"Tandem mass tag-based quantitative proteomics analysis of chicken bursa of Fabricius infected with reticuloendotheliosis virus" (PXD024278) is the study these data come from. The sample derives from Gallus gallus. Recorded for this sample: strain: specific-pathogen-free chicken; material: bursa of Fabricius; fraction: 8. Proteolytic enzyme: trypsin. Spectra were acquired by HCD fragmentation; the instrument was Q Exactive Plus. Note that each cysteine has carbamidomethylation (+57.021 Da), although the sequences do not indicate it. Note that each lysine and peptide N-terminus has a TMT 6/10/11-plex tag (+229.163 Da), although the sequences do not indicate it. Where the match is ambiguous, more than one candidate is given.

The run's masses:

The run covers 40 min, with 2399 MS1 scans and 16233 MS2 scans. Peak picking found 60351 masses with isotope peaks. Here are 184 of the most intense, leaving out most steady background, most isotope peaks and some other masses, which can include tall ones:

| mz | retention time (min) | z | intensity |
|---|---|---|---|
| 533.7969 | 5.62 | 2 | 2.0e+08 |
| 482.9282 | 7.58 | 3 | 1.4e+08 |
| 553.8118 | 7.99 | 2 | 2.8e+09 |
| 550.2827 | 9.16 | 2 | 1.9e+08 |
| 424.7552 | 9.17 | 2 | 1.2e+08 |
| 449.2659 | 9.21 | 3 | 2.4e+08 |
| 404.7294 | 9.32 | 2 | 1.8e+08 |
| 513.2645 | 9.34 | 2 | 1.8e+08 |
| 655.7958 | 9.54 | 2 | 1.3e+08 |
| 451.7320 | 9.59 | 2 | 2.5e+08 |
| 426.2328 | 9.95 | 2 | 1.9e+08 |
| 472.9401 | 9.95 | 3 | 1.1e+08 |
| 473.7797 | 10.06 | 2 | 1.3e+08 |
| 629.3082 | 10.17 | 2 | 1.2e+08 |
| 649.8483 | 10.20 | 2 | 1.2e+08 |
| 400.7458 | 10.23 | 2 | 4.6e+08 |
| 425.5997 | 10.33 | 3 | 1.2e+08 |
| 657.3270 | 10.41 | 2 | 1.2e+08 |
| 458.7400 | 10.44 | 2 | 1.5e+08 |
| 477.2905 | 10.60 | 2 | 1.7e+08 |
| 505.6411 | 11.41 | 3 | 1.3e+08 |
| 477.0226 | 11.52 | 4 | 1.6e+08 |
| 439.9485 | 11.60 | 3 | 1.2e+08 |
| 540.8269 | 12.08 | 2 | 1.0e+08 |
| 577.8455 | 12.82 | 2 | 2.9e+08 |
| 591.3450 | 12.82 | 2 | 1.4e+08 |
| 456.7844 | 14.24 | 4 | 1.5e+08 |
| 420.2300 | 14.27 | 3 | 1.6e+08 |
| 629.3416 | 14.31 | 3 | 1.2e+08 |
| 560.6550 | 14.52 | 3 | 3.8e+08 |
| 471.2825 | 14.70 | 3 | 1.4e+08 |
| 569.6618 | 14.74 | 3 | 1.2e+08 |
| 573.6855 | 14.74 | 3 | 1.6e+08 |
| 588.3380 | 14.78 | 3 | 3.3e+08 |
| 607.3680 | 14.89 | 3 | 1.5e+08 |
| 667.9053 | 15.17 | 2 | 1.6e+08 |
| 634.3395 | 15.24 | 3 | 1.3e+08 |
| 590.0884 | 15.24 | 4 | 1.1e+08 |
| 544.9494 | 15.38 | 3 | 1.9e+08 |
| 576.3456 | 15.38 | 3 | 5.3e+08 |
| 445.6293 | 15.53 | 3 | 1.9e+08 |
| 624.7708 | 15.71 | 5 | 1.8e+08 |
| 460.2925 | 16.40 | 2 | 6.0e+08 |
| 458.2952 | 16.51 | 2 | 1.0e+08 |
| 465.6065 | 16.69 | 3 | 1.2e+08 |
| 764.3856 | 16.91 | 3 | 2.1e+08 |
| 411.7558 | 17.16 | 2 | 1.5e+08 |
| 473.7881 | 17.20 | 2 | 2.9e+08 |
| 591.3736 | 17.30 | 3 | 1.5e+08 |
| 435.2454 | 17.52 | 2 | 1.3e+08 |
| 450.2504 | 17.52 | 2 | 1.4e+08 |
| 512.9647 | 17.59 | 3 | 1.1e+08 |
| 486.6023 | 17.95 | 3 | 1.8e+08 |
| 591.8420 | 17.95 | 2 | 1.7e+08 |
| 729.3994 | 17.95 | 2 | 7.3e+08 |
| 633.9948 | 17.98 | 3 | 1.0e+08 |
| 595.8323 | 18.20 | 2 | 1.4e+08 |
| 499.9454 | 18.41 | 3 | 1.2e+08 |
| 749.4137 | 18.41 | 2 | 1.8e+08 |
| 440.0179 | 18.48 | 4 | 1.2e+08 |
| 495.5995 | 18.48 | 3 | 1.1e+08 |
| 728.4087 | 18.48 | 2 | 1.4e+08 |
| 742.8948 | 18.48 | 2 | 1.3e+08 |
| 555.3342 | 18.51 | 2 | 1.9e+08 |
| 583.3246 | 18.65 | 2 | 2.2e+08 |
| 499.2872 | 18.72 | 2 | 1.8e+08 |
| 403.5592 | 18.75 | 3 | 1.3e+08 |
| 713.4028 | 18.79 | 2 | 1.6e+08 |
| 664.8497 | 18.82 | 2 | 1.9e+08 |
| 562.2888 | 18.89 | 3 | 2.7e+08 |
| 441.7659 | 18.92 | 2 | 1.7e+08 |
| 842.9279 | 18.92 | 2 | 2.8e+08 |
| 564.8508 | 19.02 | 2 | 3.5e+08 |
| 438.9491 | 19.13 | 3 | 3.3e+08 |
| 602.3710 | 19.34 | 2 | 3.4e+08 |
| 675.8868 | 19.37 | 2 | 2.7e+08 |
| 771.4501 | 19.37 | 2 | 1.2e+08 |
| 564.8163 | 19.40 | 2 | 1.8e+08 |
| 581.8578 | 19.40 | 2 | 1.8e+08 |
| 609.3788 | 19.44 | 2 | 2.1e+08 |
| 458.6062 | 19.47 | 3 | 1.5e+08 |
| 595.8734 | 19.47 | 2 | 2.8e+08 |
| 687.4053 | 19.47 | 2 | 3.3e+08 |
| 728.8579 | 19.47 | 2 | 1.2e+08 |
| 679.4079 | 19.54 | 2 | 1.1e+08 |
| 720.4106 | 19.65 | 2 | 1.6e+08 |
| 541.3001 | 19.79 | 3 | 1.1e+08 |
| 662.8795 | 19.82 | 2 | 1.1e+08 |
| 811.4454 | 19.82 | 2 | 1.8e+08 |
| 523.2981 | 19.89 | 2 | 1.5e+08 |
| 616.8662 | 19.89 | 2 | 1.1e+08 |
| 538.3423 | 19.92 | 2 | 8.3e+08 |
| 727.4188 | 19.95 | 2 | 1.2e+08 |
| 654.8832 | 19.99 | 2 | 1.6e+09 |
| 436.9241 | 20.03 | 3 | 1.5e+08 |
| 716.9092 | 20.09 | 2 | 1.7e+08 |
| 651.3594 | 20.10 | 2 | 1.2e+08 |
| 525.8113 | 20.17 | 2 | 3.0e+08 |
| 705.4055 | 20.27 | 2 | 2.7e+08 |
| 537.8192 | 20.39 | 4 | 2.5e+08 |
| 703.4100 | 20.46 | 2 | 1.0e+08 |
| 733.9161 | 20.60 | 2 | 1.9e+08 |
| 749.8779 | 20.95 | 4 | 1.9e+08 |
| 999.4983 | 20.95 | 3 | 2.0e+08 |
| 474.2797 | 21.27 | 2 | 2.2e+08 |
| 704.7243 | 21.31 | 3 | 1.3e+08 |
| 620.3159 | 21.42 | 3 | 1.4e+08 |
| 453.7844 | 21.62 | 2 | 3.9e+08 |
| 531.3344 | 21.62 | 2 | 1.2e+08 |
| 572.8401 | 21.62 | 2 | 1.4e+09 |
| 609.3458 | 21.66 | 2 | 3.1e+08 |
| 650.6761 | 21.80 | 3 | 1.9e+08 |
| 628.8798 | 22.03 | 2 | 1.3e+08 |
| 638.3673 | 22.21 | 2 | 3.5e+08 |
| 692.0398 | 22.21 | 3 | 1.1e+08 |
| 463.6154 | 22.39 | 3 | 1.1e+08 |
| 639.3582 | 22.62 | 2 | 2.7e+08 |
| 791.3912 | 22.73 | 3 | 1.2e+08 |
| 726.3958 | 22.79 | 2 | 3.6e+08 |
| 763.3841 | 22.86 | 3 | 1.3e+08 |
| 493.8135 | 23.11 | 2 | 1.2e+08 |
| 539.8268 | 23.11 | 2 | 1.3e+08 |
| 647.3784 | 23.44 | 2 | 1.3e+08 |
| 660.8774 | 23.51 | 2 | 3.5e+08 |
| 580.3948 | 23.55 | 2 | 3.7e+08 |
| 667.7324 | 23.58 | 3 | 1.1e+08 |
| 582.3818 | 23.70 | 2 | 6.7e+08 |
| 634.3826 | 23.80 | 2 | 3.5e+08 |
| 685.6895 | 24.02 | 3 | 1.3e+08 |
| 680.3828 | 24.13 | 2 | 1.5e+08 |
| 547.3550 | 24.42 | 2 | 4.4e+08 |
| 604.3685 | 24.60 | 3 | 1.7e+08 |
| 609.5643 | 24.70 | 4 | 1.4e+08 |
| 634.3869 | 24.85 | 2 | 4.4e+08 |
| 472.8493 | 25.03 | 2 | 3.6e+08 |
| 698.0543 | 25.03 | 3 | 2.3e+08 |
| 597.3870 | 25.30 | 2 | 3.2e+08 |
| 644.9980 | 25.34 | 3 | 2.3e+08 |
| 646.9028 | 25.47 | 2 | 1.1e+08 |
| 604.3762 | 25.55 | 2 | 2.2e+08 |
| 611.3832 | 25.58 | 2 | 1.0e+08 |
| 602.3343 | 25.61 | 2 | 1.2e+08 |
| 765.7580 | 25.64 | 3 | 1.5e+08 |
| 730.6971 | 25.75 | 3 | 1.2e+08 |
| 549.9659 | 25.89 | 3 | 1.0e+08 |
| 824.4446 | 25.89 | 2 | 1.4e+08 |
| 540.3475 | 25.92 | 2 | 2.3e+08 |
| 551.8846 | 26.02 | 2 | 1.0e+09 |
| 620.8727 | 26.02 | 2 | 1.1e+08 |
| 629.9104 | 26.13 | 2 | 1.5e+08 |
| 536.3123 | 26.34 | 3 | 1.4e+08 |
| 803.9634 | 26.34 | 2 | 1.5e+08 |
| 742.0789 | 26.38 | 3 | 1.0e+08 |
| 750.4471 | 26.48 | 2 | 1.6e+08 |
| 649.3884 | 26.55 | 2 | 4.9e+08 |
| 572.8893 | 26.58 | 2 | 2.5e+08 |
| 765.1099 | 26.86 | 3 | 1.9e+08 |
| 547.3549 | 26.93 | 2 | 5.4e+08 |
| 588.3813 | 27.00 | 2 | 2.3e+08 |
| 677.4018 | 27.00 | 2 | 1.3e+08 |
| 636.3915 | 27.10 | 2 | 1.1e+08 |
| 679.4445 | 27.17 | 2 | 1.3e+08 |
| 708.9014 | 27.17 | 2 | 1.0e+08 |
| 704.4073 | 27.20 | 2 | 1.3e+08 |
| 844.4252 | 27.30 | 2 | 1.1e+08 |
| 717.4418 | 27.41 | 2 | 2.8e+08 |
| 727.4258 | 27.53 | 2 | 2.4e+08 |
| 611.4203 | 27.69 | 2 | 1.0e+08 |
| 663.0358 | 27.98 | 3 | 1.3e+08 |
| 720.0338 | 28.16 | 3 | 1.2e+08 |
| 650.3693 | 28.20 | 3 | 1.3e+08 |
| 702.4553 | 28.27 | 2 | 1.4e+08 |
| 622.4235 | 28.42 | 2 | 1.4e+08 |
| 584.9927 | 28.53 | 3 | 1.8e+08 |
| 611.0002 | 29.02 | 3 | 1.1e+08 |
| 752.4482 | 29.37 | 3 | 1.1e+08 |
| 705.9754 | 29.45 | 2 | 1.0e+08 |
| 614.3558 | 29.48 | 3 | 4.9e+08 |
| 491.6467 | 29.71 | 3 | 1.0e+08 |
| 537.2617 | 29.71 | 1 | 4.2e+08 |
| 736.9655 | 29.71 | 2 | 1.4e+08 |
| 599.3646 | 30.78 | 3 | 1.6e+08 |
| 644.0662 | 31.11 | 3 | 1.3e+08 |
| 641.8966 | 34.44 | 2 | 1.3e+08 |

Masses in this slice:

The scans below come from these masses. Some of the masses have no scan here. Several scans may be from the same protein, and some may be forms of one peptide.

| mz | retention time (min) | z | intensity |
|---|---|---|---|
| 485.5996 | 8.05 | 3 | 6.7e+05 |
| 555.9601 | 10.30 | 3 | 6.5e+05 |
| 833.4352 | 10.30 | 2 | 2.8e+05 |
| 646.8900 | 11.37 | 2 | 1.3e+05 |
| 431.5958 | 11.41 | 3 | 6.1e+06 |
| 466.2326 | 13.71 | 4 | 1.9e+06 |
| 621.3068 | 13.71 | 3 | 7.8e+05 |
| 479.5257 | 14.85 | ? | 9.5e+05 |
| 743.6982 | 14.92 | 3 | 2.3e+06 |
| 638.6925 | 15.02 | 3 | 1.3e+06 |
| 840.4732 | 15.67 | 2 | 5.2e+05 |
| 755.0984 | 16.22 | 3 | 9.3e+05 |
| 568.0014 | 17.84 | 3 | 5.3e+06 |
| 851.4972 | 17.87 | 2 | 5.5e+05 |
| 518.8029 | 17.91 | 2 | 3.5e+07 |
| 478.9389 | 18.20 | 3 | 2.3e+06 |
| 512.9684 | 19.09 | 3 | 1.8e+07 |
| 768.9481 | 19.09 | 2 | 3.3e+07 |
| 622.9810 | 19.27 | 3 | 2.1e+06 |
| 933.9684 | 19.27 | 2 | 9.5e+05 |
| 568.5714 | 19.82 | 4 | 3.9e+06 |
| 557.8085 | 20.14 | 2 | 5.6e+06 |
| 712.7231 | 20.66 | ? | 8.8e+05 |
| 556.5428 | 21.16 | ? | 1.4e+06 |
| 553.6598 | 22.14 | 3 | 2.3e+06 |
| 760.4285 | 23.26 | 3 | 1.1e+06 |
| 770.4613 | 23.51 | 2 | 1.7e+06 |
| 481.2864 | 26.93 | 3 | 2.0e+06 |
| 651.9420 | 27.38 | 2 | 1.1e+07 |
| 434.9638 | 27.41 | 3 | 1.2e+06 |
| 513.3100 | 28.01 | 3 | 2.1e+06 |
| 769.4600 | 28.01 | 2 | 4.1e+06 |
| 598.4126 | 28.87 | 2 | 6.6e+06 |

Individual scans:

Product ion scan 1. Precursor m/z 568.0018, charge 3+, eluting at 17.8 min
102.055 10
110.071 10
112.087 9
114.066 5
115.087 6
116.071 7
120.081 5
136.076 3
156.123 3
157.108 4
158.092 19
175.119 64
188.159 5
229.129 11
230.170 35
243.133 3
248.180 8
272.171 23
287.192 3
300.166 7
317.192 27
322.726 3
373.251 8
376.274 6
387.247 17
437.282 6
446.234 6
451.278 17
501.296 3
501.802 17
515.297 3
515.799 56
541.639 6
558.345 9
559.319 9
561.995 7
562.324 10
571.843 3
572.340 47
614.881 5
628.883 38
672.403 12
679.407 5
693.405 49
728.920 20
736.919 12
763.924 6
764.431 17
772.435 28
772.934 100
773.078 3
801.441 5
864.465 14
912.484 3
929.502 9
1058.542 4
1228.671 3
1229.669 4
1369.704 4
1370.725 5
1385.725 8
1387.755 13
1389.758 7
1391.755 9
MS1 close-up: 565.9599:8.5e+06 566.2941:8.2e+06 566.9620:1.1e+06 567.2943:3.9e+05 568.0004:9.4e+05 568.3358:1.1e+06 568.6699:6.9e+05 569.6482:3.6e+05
Peak identities: y_1 +R (175.119), y_3 +AA (317.192), y_4 +E (446.234), y_5 +L (559.319), y_6 +L (672.403), y_7 +E (801.441), y_8 +Q (929.502), y_9 +E (1058.542), b_1 +G (287.192), b_2 2+ +K (322.726), b_3 2+ +E (387.247), b_4 2+ +Q (451.278), b_5 2+ +E (515.799), b_6 2+ +L (572.340), b_7 2+ +L (628.883), b_8 2+ +E (693.405), b_9 2+ +A (728.920), y_1-H2O (157.108), y_1-NH3 (158.092), y_2-NH3 (229.129), y_3-NH3 (300.166), y_8-NH3 (912.484), precursor-H2O 3+ (561.995), precursor-NH3 3+ (562.324), EL internal (243.133), Imm-E (102.055), Imm-R-NH3 (112.087), cleaved tag (230.170)
Assignment: GKEQELLEAAR
Probability: 0.99
Other possibilities: nothing close

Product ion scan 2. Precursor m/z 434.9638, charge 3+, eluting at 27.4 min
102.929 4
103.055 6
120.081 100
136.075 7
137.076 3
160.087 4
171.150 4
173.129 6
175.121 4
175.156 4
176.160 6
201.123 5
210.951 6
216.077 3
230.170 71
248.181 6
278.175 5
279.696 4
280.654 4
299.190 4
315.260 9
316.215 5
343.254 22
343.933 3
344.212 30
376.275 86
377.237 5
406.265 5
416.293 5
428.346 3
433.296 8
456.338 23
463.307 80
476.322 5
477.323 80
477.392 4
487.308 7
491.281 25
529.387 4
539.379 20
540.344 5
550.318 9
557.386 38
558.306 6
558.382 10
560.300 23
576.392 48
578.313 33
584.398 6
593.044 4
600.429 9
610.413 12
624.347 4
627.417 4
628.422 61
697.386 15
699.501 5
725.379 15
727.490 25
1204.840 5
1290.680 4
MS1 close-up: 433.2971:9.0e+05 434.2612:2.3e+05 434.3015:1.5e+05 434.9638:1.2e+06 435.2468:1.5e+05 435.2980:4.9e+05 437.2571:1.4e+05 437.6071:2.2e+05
Peak identities: y_1 +K (376.275), y_2 +T (477.323), y_3 +V (576.392), b_1 +L (343.254), b_2 +I (456.338), b_3 +T (557.386), b_4 +A (628.422), b_5 +V (727.490), y_3-H2O (558.382), y_3-H2O 2+ (279.696), b_3-H2O (539.379), b_4-H2O (610.413), a_1 (315.260), a_2 (428.346), a_3 (529.387), a_4 (600.429), VT-CO internal (173.129), VT internal (201.123), cleaved tag (230.170)
Assignment: LITAVVTK
Probability: 0.99
Other possibilities: nothing close

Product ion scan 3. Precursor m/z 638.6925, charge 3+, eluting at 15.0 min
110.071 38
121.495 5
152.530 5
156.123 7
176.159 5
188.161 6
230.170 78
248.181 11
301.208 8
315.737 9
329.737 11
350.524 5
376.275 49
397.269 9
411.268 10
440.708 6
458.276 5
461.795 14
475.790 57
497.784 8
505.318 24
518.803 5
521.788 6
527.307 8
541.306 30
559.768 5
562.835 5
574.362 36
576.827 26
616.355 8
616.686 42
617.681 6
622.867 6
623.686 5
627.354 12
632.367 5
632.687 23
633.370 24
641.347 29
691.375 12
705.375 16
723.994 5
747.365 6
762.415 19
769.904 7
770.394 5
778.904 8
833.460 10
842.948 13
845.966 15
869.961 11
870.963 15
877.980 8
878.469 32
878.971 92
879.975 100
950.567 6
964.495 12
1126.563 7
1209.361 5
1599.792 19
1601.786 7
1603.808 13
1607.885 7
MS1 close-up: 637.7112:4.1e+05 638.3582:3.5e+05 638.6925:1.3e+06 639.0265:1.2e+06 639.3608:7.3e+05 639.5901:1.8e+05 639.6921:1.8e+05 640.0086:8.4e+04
Peak identities: y_1 +K (376.275), y_2 +E (505.318), y_3 +Q (633.370), y_4 +E (762.415), y_5 +A (833.460), y_6 +M (964.495), b_1 +A (301.208), b_2 2+ +K (329.737), b_3 2+ +Y (411.268), b_4 +E (950.567), b_4 2+ (475.790), b_5 2+ +M (541.306), b_6 2+ +A (576.827), b_7 2+ +E (641.347), b_8 2+ +Q (705.375), b_9 2+ +E (769.904), y_3-NH3 (616.355), precursor-H2O 3+ (632.687), cleaved tag (230.170)
Assignment: AKYEMAEQEK
Probability: 0.99
Other possibilities: nothing close

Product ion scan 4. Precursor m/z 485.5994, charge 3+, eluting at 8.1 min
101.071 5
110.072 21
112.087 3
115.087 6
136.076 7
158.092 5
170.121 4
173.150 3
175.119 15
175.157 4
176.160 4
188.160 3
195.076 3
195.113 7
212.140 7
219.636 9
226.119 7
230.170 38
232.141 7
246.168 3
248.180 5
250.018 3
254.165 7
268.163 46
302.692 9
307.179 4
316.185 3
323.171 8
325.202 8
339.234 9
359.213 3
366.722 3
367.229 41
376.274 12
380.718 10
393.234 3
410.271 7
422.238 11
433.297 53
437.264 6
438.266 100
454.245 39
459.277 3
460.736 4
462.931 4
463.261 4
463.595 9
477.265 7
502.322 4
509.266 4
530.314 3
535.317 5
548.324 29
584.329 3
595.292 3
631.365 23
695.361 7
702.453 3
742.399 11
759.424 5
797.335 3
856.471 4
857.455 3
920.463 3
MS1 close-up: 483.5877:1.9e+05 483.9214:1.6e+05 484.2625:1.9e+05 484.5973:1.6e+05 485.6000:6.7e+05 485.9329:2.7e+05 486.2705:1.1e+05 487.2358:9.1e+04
Peak identities: y_1 +K (376.274), y_2 +G (433.297), y_3 +N[Deamidated] (548.324), y_4 +M[Oxidation] (695.361), y_6 +PQ (920.463), y_6 2+ (460.736), y_7 2+ +P (509.266), b_1 +H (367.229), b_2 +A (438.266), b_2 2+ (219.636), b_3 +P (535.317), b_3 2+ (268.163), b_5 2+ +PQ (380.718), y_3-H2O (530.314), y_4-CH4SO (631.365), y_5-CH4SO (759.424), y_6-CH4SO (856.471), y_7-CH4SO 2+ (477.265), a_1 (339.234), a_2 (410.271), PP internal (195.113), PQ internal (226.119), PPQ internal (323.171), Imm-Q (101.071), Imm-H (110.072), cleaved tag (230.170)
Assignment: HAPPQM[Oxidation]N[Deamidated]GK
Probability: 0.99
Other possibilities: nothing close

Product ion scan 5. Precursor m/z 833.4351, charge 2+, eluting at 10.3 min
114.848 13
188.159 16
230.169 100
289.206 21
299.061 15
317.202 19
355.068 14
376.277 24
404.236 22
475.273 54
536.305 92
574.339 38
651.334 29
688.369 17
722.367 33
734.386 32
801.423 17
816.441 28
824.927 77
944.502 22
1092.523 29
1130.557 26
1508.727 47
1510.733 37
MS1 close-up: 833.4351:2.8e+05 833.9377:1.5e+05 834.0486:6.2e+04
Peak identities: y_1 +K (376.277), y_2 +C (536.305), y_3 +D (651.334), y_4 +A (722.367), y_7 +NQQ (1092.523), b_1 +S (317.202), b_2 +S (404.236), b_3 +A (475.273), b_4 +V (574.339), b_5 +N (688.369), b_6 +Q (816.441), b_7 +Q (944.502), b_9 +AD (1130.557), a_1 (289.206), precursor-NH3 2+ (824.927), cleaved tag (230.169)
Assignment: SSAVNQQADCK
Probability: 0.99
Other possibilities: nothing close

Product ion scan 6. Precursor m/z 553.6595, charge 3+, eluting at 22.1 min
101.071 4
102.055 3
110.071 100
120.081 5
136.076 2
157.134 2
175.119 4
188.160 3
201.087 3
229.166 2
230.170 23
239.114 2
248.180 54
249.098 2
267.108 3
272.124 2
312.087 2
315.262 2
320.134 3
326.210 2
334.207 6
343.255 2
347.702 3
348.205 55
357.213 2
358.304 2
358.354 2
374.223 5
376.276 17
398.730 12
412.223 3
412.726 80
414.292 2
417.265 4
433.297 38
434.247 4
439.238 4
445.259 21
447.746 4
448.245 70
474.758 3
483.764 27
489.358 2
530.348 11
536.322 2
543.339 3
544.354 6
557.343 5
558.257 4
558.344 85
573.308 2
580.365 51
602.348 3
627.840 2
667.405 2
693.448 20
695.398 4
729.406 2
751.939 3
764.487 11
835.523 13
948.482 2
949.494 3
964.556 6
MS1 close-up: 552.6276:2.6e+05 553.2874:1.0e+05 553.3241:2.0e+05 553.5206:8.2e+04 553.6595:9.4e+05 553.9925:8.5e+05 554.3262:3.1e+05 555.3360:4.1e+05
Peak identities: y_1 +K (376.276), y_2 +G (433.297), y_3 +F (580.365), y_4 +L (693.448), y_5 +A (764.487), y_6 +A (835.523), y_7 +E (964.556), b_2 +GS (374.223), b_3 +A (445.259), b_4 +L (558.344), b_5 +H (695.398), b_5 2+ (348.205), b_6 2+ +E (412.726), b_7 2+ +A (448.245), b_8 2+ +A (483.764), b_7-H2O 2+ (439.238), b_8-H2O 2+ (474.758), a_3 (417.265), a_4 (530.348), a_5 (667.405), EA internal (201.087), HE-CO internal (239.114), HE-H2O internal (249.098), HE internal (267.108), EAA internal (272.124), Imm-E (102.055), Imm-H (110.071), Imm-F (120.081), cleaved tag (230.170)
Assignment: GSALHEAALFGK
Probability: 0.99
Other possibilities: nothing close

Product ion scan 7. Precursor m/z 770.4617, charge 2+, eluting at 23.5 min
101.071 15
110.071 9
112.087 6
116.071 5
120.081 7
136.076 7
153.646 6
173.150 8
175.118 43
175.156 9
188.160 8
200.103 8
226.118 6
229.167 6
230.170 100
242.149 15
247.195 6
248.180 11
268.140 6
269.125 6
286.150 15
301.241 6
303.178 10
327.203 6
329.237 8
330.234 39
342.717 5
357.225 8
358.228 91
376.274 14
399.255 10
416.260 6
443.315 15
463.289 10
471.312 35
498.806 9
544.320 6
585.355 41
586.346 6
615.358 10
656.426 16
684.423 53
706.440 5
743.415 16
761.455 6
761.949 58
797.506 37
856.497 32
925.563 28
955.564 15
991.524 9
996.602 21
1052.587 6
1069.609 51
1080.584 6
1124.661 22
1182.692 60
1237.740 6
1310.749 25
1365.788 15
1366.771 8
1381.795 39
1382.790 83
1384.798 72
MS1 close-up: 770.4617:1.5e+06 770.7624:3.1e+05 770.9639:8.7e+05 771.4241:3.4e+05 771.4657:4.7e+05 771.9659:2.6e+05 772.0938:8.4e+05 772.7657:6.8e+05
Peak identities: y_1 +R (175.118), y_2 +Q (303.178), y_3 +L (416.260), y_4 +Q (544.320), y_5 +A (615.358), y_6 +Q (743.415), y_7 +L (856.497), y_8 +V (955.564), y_9 +N (1069.609), y_10 +I (1182.692), b_1 +Q (358.228), b_2 +I (471.312), b_3 +N (585.355), b_4 +V (684.423), b_5 +L (797.506), b_6 +Q (925.563), b_7 +A (996.602), b_8 +Q (1124.661), b_9 +L (1237.740), y_2-NH3 (286.150), y_9-NH3 (1052.587), a_1 (330.234), a_2 (443.315), a_4 (656.426), precursor-H2O 2+ (761.455), precursor-NH3 2+ (761.949), QA internal (200.103), LQ internal (242.149), INV internal (327.203), Imm-Q (101.071), Imm-R-NH3 (112.087), cleaved tag (230.170)
Assignment: QINVLQAQLQR
Probability: 0.99
Other possibilities: nothing close

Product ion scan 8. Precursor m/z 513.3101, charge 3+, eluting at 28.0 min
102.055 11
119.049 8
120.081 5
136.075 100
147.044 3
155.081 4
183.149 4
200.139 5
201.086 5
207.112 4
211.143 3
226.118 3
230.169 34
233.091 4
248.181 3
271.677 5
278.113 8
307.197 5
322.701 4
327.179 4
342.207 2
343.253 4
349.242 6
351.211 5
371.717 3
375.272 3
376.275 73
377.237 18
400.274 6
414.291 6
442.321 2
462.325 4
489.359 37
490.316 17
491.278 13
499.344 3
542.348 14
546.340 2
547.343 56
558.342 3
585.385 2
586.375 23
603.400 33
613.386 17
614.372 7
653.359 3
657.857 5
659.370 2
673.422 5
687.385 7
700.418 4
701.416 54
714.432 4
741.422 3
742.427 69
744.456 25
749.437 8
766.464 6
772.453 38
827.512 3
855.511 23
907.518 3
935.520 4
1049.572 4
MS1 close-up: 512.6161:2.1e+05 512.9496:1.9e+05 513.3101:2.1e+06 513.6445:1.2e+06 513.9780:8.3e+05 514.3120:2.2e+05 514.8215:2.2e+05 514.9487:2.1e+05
Peak identities: y_1 +K (376.275), y_2 +L (489.359), y_3 +N (603.400), y_4 +Y (766.464), b_1 +F (377.237), b_2 +L (490.316), b_3 +G (547.343), b_5 +PG (701.416), b_6 +A (772.453), b_7 +Y (935.520), y_3-NH3 (586.375), y_4-NH3 (749.437), a_1 (349.242), a_2 (462.325), a_5 (673.422), a_6 (744.456), a_7 (907.518), GP internal (155.081), PGA internal (226.118), YN internal (278.113), Imm-F (120.081), Imm-Y (136.075), cleaved tag (230.169)
Assignment: FLGPGAYNLK
Probability: 0.99
Other possibilities: nothing close

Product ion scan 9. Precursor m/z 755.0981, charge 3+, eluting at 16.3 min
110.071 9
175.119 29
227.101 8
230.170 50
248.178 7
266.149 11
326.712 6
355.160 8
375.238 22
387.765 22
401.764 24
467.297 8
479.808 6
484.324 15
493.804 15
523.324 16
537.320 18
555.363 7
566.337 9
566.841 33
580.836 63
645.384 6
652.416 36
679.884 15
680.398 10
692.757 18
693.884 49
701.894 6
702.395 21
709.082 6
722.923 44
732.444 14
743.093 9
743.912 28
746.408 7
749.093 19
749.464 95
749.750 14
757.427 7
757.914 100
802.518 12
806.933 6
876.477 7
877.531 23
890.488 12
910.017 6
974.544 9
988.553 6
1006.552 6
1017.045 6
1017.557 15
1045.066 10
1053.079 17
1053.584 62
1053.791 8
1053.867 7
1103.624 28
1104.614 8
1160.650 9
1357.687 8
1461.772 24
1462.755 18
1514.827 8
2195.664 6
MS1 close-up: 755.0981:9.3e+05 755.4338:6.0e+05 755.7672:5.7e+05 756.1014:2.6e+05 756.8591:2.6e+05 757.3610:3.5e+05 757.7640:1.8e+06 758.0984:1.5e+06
Peak identities: y_1 +R (175.119), y_4 +PVL (484.324), y_5 +A (555.363), y_6 +P (652.416), y_6 2+ (326.712), y_7 +P (749.464), y_7 2+ (375.238), y_8 +Q (877.531), y_10 +PE (1103.624), y_14 (1461.772), y_15 2+ +K (910.017), b_3 +SQK (802.518), b_3 2+ (401.764), b_5 2+ +PS (493.804), b_6 2+ +S (537.320), b_7 +S (1160.650), b_7 2+ (580.836), b_9 2+ +PE (693.884), b_10 +Q (1514.827), b_10 2+ (757.914), b_13 2+ +PPA (890.488), b_15 2+ +PV (988.553), y_4-NH3 (467.297), y_7-NH3 (732.444), precursor-H2O 3+ (749.093), PE internal (227.101), PPA internal (266.149), PEQ internal (355.160), cleaved tag (230.170)
Assignment: SQKPSSSPEQPPAPVLR
Probability: 0.99
Other possibilities: nothing close

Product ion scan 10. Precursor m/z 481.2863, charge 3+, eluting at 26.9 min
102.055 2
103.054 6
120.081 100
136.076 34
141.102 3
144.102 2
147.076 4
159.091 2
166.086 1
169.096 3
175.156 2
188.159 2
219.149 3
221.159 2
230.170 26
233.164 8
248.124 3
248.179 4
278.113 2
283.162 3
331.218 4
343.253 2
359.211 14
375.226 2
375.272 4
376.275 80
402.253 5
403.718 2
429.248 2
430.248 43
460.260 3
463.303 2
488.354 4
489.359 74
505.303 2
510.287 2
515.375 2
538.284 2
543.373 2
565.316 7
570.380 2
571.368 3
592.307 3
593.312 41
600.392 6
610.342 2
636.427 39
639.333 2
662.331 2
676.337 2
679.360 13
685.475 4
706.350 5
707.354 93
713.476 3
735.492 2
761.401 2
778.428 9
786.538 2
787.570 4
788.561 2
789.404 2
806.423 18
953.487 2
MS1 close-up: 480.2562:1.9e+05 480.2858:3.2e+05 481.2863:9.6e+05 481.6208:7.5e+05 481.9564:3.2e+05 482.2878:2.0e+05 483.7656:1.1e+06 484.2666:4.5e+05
Peak identities: y_1 +K (376.275), y_2 +L (489.359), y_3 +F (636.427), y_4 +V (735.492), b_1 +E (359.211), b_2 +A (430.248), b_3 +Y (593.312), b_4 +N (707.354), b_5 +V (806.423), b_6 +F (953.487), a_1 (331.218), a_2 (402.253), a_3 (565.316), a_4 (679.360), a_5 (778.428), YN internal (278.113), Imm-E (102.055), Imm-F (120.081), Imm-Y (136.076), cleaved tag (230.170)
Assignment: EAYNVFLK
Probability: 0.99
Other possibilities: nothing close

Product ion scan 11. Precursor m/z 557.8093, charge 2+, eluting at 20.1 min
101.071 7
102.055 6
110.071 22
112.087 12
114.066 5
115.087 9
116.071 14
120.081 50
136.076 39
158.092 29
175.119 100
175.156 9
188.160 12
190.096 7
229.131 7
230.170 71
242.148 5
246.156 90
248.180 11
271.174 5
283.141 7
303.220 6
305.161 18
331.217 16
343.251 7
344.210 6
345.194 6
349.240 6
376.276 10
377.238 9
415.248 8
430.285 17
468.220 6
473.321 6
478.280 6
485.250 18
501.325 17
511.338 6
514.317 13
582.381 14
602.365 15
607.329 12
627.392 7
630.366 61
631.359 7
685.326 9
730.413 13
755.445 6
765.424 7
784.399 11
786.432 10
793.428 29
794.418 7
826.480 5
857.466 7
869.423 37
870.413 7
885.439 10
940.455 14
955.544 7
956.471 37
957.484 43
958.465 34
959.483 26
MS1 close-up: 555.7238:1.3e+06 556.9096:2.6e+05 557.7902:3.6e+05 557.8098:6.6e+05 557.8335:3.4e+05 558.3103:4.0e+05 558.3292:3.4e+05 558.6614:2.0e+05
Peak identities: y_1 +R (175.119), y_3 +YF (485.250), y_5 +AQ[Deamidated] (685.326), y_6 +V (784.399), b_1 +T (331.217), b_2 +V (430.285), b_3 +A (501.325), b_4 +Q[Deamidated] (630.366), b_5 +Y (793.428), y_1-NH3 (158.092), y_2-NH3 (305.161), y_3-NH3 (468.220), a_1 (303.220), Imm-R-NH3 (112.087), Imm-F (120.081), Imm-Y (136.076), cleaved tag (230.170)
Assignment: TVAQ[Deamidated]YFR
Probability: 0.99
Other possibilities: nothing close

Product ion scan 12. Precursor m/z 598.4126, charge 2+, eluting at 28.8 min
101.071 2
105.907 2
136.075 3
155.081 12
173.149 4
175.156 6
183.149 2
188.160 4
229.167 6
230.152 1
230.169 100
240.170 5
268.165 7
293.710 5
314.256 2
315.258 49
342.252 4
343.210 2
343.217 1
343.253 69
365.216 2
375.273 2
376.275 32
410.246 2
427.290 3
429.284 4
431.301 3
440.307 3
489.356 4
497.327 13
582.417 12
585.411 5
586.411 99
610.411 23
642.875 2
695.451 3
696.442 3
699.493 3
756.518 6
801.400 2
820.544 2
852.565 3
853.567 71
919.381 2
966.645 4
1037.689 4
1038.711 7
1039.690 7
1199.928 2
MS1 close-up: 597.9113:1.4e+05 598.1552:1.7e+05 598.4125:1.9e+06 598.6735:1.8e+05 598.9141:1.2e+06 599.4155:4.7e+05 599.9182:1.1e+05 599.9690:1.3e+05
Peak identities: y_1 +K (376.275), y_2 +I (489.356), y_3 +P (586.411), y_4 +I (699.493), y_5 +G (756.518), y_6 +P (853.567), y_6 2+ (427.290), b_1 +L (343.253), b_2 +P (440.307), b_3 +G (497.327), b_4 +I (610.411), b_6 +PI (820.544), a_1 (315.258), a_4 (582.417), PG internal (155.081), PGI internal (268.165), PGIP internal (365.216), cleaved tag (230.169)
Assignment: LPGIPIK
Probability: 0.85
Other possibilities: nothing close

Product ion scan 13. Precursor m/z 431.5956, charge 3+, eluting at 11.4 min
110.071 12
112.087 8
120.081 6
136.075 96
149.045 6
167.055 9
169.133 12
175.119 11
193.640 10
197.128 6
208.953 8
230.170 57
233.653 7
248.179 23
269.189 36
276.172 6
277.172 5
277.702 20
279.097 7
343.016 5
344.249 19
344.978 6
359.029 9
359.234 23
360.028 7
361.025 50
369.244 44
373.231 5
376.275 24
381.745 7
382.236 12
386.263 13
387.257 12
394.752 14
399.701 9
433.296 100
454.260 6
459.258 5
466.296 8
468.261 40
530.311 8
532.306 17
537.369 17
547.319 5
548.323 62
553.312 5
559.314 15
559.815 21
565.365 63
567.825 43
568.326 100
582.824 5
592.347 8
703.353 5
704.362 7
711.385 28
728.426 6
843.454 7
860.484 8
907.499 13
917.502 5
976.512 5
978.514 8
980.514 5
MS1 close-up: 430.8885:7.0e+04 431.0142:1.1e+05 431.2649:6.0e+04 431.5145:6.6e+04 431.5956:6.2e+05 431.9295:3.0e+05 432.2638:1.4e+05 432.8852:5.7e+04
Peak identities: y_1 +K (376.275), y_2 +G (433.296), y_3 +D (548.323), y_4 +Y (711.385), y_6 +PV (907.499), y_6 2+ (454.260), b_1 2+ +R (193.640), b_4 2+ +PVY (373.231), b_5 +D (860.484), b_6 +G (917.502), b_6 2+ (459.258), y_3-H2O (530.311), b_2-NH3 (466.296), b_2-NH3 2+ (233.653), b_3-NH3 (565.365), b_4-NH3 (728.426), b_5-NH3 (843.454), Imm-R-NH3 (112.087), Imm-Y (136.075), cleaved tag (230.170)
Assignment: RPVYDGK
Probability: 0.99
Other possibilities: nothing close

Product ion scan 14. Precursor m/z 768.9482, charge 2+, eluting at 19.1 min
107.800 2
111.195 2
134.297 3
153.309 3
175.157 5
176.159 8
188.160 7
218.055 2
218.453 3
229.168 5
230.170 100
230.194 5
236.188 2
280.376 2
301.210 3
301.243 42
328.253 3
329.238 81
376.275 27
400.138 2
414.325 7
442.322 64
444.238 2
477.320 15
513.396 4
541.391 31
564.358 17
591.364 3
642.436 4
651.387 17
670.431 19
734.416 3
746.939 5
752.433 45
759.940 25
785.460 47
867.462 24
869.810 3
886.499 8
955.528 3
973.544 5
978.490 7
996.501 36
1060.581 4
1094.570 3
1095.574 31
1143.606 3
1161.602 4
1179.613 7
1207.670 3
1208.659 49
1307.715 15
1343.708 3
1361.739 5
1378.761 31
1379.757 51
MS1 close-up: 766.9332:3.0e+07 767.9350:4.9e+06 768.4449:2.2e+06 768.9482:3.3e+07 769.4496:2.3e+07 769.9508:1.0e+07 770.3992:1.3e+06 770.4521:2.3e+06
Peak identities: y_1 +K (376.275), y_2 +T (477.320), y_3 +S (564.358), y_4 +S (651.387), y_5 +T (752.433), y_6 +D (867.462), y_7 +E (996.501), y_8 +V (1095.574), y_9 +L (1208.659), b_1 +V (329.238), b_2 +L (442.322), b_3 +V (541.391), b_4 +E (670.431), b_5 +D (785.460), b_6 +T (886.499), b_7 +S (973.544), b_8 +S (1060.581), y_5-H2O (734.416), y_7-H2O (978.490), b_7-H2O (955.528), b_9-H2O (1143.606), a_1 (301.243), a_2 (414.325), a_3 (513.396), a_4 (642.436), precursor-H2O 2+ (759.940), cleaved tag (230.170)
Assignment: VLVEDTSSTK
Probability: 0.99
Other possibilities: nothing close

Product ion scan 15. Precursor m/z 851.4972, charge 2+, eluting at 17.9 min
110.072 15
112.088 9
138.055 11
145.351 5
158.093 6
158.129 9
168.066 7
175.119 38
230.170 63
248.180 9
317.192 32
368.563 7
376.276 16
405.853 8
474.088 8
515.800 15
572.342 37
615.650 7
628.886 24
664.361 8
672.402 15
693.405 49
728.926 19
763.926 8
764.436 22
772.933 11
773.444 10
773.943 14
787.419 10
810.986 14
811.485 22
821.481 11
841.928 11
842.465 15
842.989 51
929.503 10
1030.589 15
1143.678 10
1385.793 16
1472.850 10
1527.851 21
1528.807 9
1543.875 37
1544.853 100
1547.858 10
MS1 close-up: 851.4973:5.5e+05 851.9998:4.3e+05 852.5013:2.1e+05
The same neutral mass as scan 1, in a different charge state and at about the same time. Shared peaks include that scan's b_6 2+, b_7 2+, b_8 2+, b_9 2+, y_1, y_3, y_6 and y_8.
Peak identities: y_1 +R (175.119), y_3 +AA (317.192), y_6 +LLE (672.402), y_8 +QE (929.503), b_5 (1030.589), b_5 2+ (515.800), b_6 +L (1143.678), b_6 2+ (572.342), b_7 2+ +L (628.886), b_8 +E (1385.793), b_8 2+ (693.405), b_9 2+ +A (728.926), b_10 2+ +A (764.436), y_1-NH3 (158.093), precursor-NH3 2+ (842.989), Imm-R-NH3 (112.088), cleaved tag (230.170)
Assignment: GKEQELLEAAR
Probability: 0.98
Other possibilities: nothing close

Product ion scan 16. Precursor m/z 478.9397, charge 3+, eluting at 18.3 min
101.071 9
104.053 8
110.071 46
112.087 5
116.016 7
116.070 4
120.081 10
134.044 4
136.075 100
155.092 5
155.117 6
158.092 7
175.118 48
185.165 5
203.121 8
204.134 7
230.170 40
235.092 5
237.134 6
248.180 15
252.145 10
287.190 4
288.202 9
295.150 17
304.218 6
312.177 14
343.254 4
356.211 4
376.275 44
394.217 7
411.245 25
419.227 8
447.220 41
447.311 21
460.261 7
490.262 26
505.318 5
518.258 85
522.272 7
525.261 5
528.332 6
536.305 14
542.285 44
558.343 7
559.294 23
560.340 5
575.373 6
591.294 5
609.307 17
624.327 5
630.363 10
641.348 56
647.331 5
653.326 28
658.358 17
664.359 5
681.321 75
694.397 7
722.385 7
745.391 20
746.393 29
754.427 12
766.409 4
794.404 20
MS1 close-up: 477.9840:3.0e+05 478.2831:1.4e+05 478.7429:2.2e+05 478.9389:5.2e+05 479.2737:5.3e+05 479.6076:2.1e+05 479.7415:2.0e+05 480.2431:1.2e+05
Peak identities: y_1 +K (376.275), y_2 +C (536.305), y_3 +Q (664.359), b_3 +AEE (559.294), b_4 +V (658.358), y_3-NH3 (647.331), a_4 (630.363), Imm-Q (101.071), cleaved tag (230.170)
Assignment: AEEVLQCK
Probability: 0.70
Other possibilities: nothing close

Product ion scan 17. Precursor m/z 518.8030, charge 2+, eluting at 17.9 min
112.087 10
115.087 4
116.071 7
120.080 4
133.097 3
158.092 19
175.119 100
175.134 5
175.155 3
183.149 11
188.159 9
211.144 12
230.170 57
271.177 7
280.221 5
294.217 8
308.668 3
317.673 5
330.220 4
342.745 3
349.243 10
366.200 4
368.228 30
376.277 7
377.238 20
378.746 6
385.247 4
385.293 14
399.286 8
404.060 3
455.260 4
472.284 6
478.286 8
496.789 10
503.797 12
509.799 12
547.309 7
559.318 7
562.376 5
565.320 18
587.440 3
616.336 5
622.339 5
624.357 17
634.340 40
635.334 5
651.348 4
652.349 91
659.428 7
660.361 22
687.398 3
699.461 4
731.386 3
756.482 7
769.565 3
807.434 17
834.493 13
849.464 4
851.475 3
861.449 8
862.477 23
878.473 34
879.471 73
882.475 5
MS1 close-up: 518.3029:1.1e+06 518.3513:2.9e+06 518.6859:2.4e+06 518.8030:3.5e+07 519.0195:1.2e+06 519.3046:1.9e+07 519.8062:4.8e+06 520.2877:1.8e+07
Peak identities: y_1 +R (175.119), y_4 +SPL (472.284), y_5 +S (559.318), y_6 +T (660.361), b_1 +F (377.238), b_2 +T (478.286), b_3 +S (565.320), b_4 +S (652.349), b_6 +PL (862.477), y_1-NH3 (158.092), y_2-NH3 (271.177), y_3-NH3 (368.228), y_4-NH3 (455.260), b_3-H2O (547.309), b_4-H2O (634.340), b_5-H2O (731.386), a_1 (349.243), a_4 (624.357), a_6 (834.493), precursor-H2O 2+ (509.799), PL-CO internal (183.149), PL internal (211.144), Imm-R-NH3 (112.087), Imm-F (120.080), cleaved tag (230.170)
Assignment: FTSSPLR
Probability: 0.95
Other possibilities: nothing close

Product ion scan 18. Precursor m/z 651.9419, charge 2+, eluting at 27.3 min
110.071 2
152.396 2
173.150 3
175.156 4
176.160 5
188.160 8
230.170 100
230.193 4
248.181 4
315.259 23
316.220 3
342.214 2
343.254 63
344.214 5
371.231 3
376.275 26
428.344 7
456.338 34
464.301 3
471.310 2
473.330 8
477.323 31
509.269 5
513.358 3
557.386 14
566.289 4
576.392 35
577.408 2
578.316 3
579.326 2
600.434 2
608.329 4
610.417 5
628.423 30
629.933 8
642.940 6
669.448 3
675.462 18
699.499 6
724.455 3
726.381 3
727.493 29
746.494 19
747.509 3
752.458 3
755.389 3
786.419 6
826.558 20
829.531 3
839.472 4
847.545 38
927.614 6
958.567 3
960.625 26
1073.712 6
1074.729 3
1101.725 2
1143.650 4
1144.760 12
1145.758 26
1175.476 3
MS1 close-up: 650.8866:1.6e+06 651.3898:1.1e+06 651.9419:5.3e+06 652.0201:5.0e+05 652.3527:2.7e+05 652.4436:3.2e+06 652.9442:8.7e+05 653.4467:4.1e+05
The same neutral mass as scan 2, at another charge and at about the same time. Shared peaks include scan 2's b_1, b_2, b_3, b_4, b_5, y_1, y_2 and y_3.
Peak identities: y_1 +K (376.275), y_2 +T (477.323), y_3 +V (576.392), y_4 +V (675.462), y_5 +A (746.494), y_6 +T (847.545), y_7 +I (960.625), b_1 +L (343.254), b_2 +I (456.338), b_3 +T (557.386), b_4 +A (628.423), b_5 +V (727.493), b_6 +V (826.558), b_7 +T (927.614), y_6-H2O (829.531), b_4-H2O (610.417), a_1 (315.259), a_2 (428.344), a_5 (699.499), precursor-H2O 2+ (642.940), TAVV internal (371.231), cleaved tag (230.170)
Assignment: LITAVVTK
Probability: 0.99
Other possibilities: nothing close

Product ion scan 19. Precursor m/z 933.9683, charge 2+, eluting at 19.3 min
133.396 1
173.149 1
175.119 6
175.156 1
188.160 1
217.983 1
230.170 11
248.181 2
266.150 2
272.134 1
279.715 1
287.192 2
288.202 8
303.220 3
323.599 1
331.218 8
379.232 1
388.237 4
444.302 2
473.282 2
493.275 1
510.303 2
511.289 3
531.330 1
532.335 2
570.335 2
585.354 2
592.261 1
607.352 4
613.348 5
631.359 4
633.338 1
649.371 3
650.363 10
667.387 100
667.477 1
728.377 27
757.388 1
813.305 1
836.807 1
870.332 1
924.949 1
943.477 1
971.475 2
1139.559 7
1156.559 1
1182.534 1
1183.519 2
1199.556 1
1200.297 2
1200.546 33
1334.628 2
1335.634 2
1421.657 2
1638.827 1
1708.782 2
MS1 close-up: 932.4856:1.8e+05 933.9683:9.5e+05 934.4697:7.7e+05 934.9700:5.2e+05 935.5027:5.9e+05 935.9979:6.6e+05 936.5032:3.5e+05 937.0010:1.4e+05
Peak identities: y_1 +R (175.119), y_4 +ALN (473.282), y_5 +P (570.335), y_6 +P (667.387), y_10 (1139.559), b_1 +T (331.218), b_2 +G (388.237), b_4 +PQ (613.348), b_5 +N[Deamidated] (728.377), b_7 +GW (971.475), b_9 +ND (1200.546), y_2-NH3 (272.134), y_6-NH3 (650.363), b_9-H2O (1182.534), b_9-NH3 (1183.519), a_1 (303.220), a_4 (585.354), a_7 (943.477), PPA internal (266.150), PPAL internal (379.232), PPALN internal (493.275), cleaved tag (230.170)
Assignment: TGPQN[Deamidated]GWNDPPALNR
Probability: 0.99
Other possibilities: nothing close

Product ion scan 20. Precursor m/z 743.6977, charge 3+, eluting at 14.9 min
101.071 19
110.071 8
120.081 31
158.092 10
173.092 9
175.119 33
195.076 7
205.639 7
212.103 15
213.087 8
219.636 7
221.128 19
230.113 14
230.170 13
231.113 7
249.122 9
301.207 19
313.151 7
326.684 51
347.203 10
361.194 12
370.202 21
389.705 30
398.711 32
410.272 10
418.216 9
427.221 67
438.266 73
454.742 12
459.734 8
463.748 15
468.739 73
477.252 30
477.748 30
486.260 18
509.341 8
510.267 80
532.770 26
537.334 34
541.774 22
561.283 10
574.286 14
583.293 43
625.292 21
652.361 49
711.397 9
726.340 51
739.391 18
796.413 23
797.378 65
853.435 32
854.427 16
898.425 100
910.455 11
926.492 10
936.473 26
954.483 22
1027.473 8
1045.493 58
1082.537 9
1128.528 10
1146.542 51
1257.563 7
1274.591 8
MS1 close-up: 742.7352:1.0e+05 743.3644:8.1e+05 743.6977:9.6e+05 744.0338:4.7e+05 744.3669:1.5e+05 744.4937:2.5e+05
Peak identities: y_1 +R (175.119), y_3 +TA (347.203), y_4 +Y (510.267), y_5 +D (625.292), y_5 2+ (313.151), y_6 +T (726.340), y_7 +A (797.378), y_8 +T (898.425), y_9 +F (1045.493), y_10 +T (1146.542), y_11 +Q (1274.591), b_1 +A (301.207), b_2 +H (438.266), b_2 2+ (219.636), b_3 +V (537.334), b_4 +D (652.361), b_4 2+ (326.684), b_5 +S (739.391), b_5 2+ (370.202), b_6 +G (796.413), b_6 2+ (398.711), b_7 +G (853.435), b_7 2+ (427.221), b_8 +T (954.483), b_8 2+ (477.748), b_9 +Q (1082.537), b_9 2+ (541.774), y_1-NH3 (158.092), y_10-H2O (1128.528), y_11-NH3 (1257.563), b_5-H2O 2+ (361.194), b_6-H2O 2+ (389.705), b_7-H2O 2+ (418.216), b_8-H2O (936.473), b_8-H2O 2+ (468.739), b_9-H2O 2+ (532.770), b_10-H2O 2+ (583.293), a_2 (410.272), a_3 (509.341), a_5 (711.397), a_8 (926.492), TA internal (173.092), TQ-H2O internal (212.103), TF-CO internal (221.128), TQ internal (230.113), TF-H2O internal (231.113), TF internal (249.122), Imm-Q (101.071), Imm-H (110.071), Imm-F (120.081), cleaved tag (230.170)
Assignment: AHVDSGGTQTFTATDYTAR as its M+1 isotope
Probability: 0.99
Other possibilities: nothing close

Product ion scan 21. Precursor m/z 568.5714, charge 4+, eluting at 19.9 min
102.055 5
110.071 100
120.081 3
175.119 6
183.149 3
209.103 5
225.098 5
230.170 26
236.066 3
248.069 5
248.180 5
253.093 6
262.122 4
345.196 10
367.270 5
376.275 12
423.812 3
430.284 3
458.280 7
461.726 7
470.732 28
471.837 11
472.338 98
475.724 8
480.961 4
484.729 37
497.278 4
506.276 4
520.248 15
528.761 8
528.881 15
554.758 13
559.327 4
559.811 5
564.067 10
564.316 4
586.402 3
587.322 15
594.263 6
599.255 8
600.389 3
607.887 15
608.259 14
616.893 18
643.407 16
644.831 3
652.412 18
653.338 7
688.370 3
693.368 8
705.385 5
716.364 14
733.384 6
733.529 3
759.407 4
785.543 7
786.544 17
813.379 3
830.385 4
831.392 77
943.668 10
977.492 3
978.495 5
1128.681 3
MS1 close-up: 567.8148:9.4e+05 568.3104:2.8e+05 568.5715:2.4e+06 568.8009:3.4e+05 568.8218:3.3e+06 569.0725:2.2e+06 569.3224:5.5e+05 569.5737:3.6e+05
Peak identities: nothing assigned
Assignment: unassigned

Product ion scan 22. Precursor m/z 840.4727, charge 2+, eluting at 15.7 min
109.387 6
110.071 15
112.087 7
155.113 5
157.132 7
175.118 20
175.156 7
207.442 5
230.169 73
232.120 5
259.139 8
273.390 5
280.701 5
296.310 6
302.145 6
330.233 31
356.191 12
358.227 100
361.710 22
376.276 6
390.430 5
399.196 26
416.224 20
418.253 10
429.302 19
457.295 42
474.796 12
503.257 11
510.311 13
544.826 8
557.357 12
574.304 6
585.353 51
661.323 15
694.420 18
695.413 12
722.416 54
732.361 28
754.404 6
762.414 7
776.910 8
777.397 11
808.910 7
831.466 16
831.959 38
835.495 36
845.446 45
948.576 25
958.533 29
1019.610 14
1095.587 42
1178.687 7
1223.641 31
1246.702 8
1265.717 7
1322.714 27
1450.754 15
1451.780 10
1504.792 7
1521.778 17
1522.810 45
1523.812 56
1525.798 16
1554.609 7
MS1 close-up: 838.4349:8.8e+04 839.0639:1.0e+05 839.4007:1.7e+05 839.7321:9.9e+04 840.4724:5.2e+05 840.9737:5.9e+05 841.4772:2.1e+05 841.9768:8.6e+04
Peak identities: y_1 +R (175.118), y_4 +PSG (416.224), y_5 +S (503.257), y_7 +SA (661.323), y_8 +A (732.361), y_9 +L (845.446), y_10 +I (958.533), y_11 +H (1095.587), y_12 +Q (1223.641), y_13 +V (1322.714), b_1 +Q (358.227), b_2 +V (457.295), b_3 +Q (585.353), b_4 +H (722.416), b_5 +I (835.495), b_6 +L (948.576), b_7 +A (1019.610), b_7 2+ (510.311), y_3-NH3 (302.145), y_4-NH3 (399.196), b_8-H2O 2+ (544.826), b_10-H2O (1246.702), a_1 (330.233), a_2 (429.302), a_3 (557.357), a_4 (694.420), precursor-H2O 2+ (831.466), precursor-NH3 2+ (831.959), Imm-H (110.071), Imm-R-NH3 (112.087), cleaved tag (230.169)
Assignment: QVQHILASASPSGR
Probability: 0.99
Other possibilities: nothing close

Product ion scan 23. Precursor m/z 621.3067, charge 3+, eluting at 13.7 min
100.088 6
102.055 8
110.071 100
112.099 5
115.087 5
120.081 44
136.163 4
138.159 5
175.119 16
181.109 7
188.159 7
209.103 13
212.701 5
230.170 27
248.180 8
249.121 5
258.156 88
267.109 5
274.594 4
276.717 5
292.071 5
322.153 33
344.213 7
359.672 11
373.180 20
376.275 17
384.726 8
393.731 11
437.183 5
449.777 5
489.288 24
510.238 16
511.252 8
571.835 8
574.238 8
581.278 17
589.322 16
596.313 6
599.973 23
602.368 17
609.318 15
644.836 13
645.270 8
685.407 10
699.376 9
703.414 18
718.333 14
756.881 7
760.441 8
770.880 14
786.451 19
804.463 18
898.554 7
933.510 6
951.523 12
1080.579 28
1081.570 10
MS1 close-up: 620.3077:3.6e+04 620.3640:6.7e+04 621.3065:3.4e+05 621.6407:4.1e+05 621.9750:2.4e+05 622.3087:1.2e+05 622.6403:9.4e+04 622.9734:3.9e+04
Peak identities: y_1 +R (175.119), y_2 +M[Oxidation] (322.153), y_3 +N[Deamidated] (437.183), y_4 +H (574.238), y_5 +A (645.270), b_3 +TGT (489.288), b_4 +I (602.368), b_5 +T (703.414), b_6 +T (804.463), b_7 +F (951.523), b_8 +E (1080.579), b_9 2+ +H (609.318), b_10 2+ +A (644.836), b_12 2+ +HN[Deamidated] (770.880), y_2-CH4SO (258.156), y_3-CH4SO (373.180), y_4-CH4SO (510.238), y_5-CH4SO (581.278), y_6-CH4SO (718.333), b_5-H2O (685.407), b_6-H2O (786.451), b_7-H2O (933.510), precursor-CH4SO 3+ (599.973), HA-CO internal (181.109), HA internal (209.103), TF internal (249.121), EH internal (267.109), Imm-E (102.055), Imm-H (110.071), Imm-F (120.081), cleaved tag (230.170)
Assignment: TGTITTFEHAHN[Deamidated]M[Oxidation]R
Probability: 0.99
Other possibilities: nothing close

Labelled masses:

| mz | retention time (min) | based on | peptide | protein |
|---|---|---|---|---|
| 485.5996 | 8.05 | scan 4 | HAPPQM[Oxidation]N[Deamidated]GK | PHIP |
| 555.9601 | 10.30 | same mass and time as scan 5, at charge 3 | SSAVNQQADCK | PHIP |
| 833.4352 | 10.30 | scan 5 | SSAVNQQADCK | PHIP |
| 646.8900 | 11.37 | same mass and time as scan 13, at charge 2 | RPVYDGK | AGO3 |
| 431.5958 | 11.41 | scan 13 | RPVYDGK | AGO3 |
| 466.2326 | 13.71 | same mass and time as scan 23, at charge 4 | TGTITTFEHAHN[Deamidated]M[Oxidation]R | EEF2 |
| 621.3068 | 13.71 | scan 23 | TGTITTFEHAHN[Deamidated]M[Oxidation]R | EEF2 |
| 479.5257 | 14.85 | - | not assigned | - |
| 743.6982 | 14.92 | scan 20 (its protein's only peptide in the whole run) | AHVDSGGTQTFTATDYTAR as its M+1 isotope | TYW1 (rests on one peptide) |
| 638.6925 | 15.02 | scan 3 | AKYEMAEQEK | SLMAP |
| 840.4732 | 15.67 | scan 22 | QVQHILASASPSGR | SEC31A |
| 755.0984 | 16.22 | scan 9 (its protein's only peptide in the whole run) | SQKPSSSPEQPPAPVLR | ARAP3 (rests on one peptide) |
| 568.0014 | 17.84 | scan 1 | GKEQELLEAAR | ANKS1A |
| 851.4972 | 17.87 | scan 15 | GKEQELLEAAR | ANKS1A |
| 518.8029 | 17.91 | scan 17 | FTSSPLR | SEC31A |
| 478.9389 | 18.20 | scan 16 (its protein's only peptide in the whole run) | AEEVLQCK (uncertain) | H6PD, if the peptide is right (rests on one peptide) |
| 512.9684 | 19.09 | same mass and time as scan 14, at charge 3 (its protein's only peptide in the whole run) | VLVEDTSSTK | Mylk (rests on one peptide) |
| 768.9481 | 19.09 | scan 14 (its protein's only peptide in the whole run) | VLVEDTSSTK | Mylk (rests on one peptide) |
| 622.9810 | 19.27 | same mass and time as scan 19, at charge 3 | TGPQN[Deamidated]GWNDPPALNR | SEC31A |
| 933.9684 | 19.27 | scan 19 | TGPQN[Deamidated]GWNDPPALNR | SEC31A |
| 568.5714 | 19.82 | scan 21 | not assigned | - |
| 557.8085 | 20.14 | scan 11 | TVAQ[Deamidated]YFR | AGO3 |
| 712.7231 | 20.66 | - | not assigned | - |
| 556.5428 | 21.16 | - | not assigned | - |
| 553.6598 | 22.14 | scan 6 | GSALHEAALFGK | ANKS1A |
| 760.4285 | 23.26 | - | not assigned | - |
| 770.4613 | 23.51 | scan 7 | QINVLQAQLQR | SLMAP |
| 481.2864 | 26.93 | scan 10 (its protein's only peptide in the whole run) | EAYNVFLK | LRPPRC (rests on one peptide) |
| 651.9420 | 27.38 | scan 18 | LITAVVTK | SEC31A |
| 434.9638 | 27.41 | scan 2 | LITAVVTK | SEC31A |
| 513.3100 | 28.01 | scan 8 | FLGPGAYNLK | PNPT1 |
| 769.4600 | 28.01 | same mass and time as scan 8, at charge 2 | FLGPGAYNLK | PNPT1 |
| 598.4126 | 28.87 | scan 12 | LPGIPIK | PNPT1 |

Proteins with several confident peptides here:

- Scans 1, 6 and 15: 2 peptides of Ankyrin repeat and sterile alpha motif domain containing 1A (ANKS1A, A0A8V1A543). These scans cover residues 2-12 and 255-266 of its 1167 residues.
- Scans 2, 17, 18, 19 and 22: 4 peptides of Protein transport protein Sec31A (SEC31A, Q5F3X8). These scans cover residues 179-192, 248-254, 634-641 and 1000-1014 of its 1227 residues.
- Scans 3 and 7: 2 peptides of Sarcolemmal membrane-associated protein (SLMAP, A0A8V1A9Q2). These scans cover residues 543-553 and 765-774 of its 824 residues.
- Scans 4 and 5: 2 peptides of PH-interacting protein (PHIP, F1NXP9). These scans cover residues 1495-1503 and 1603-1613 of its 1823 residues.
- Scans 8 and 12: 2 peptides of Polyribonucleotide nucleotidyltransferase 1, mitochondrial (PNPT1, A0A1D5NZ09). These scans cover residues 580-586 and 637-646 of its 800 residues.
- Scans 11 and 13: 2 peptides of Protein argonaute-3 (AGO3, Q5ZLG4). These scans cover residues 83-89 and 308-314 of its 860 residues.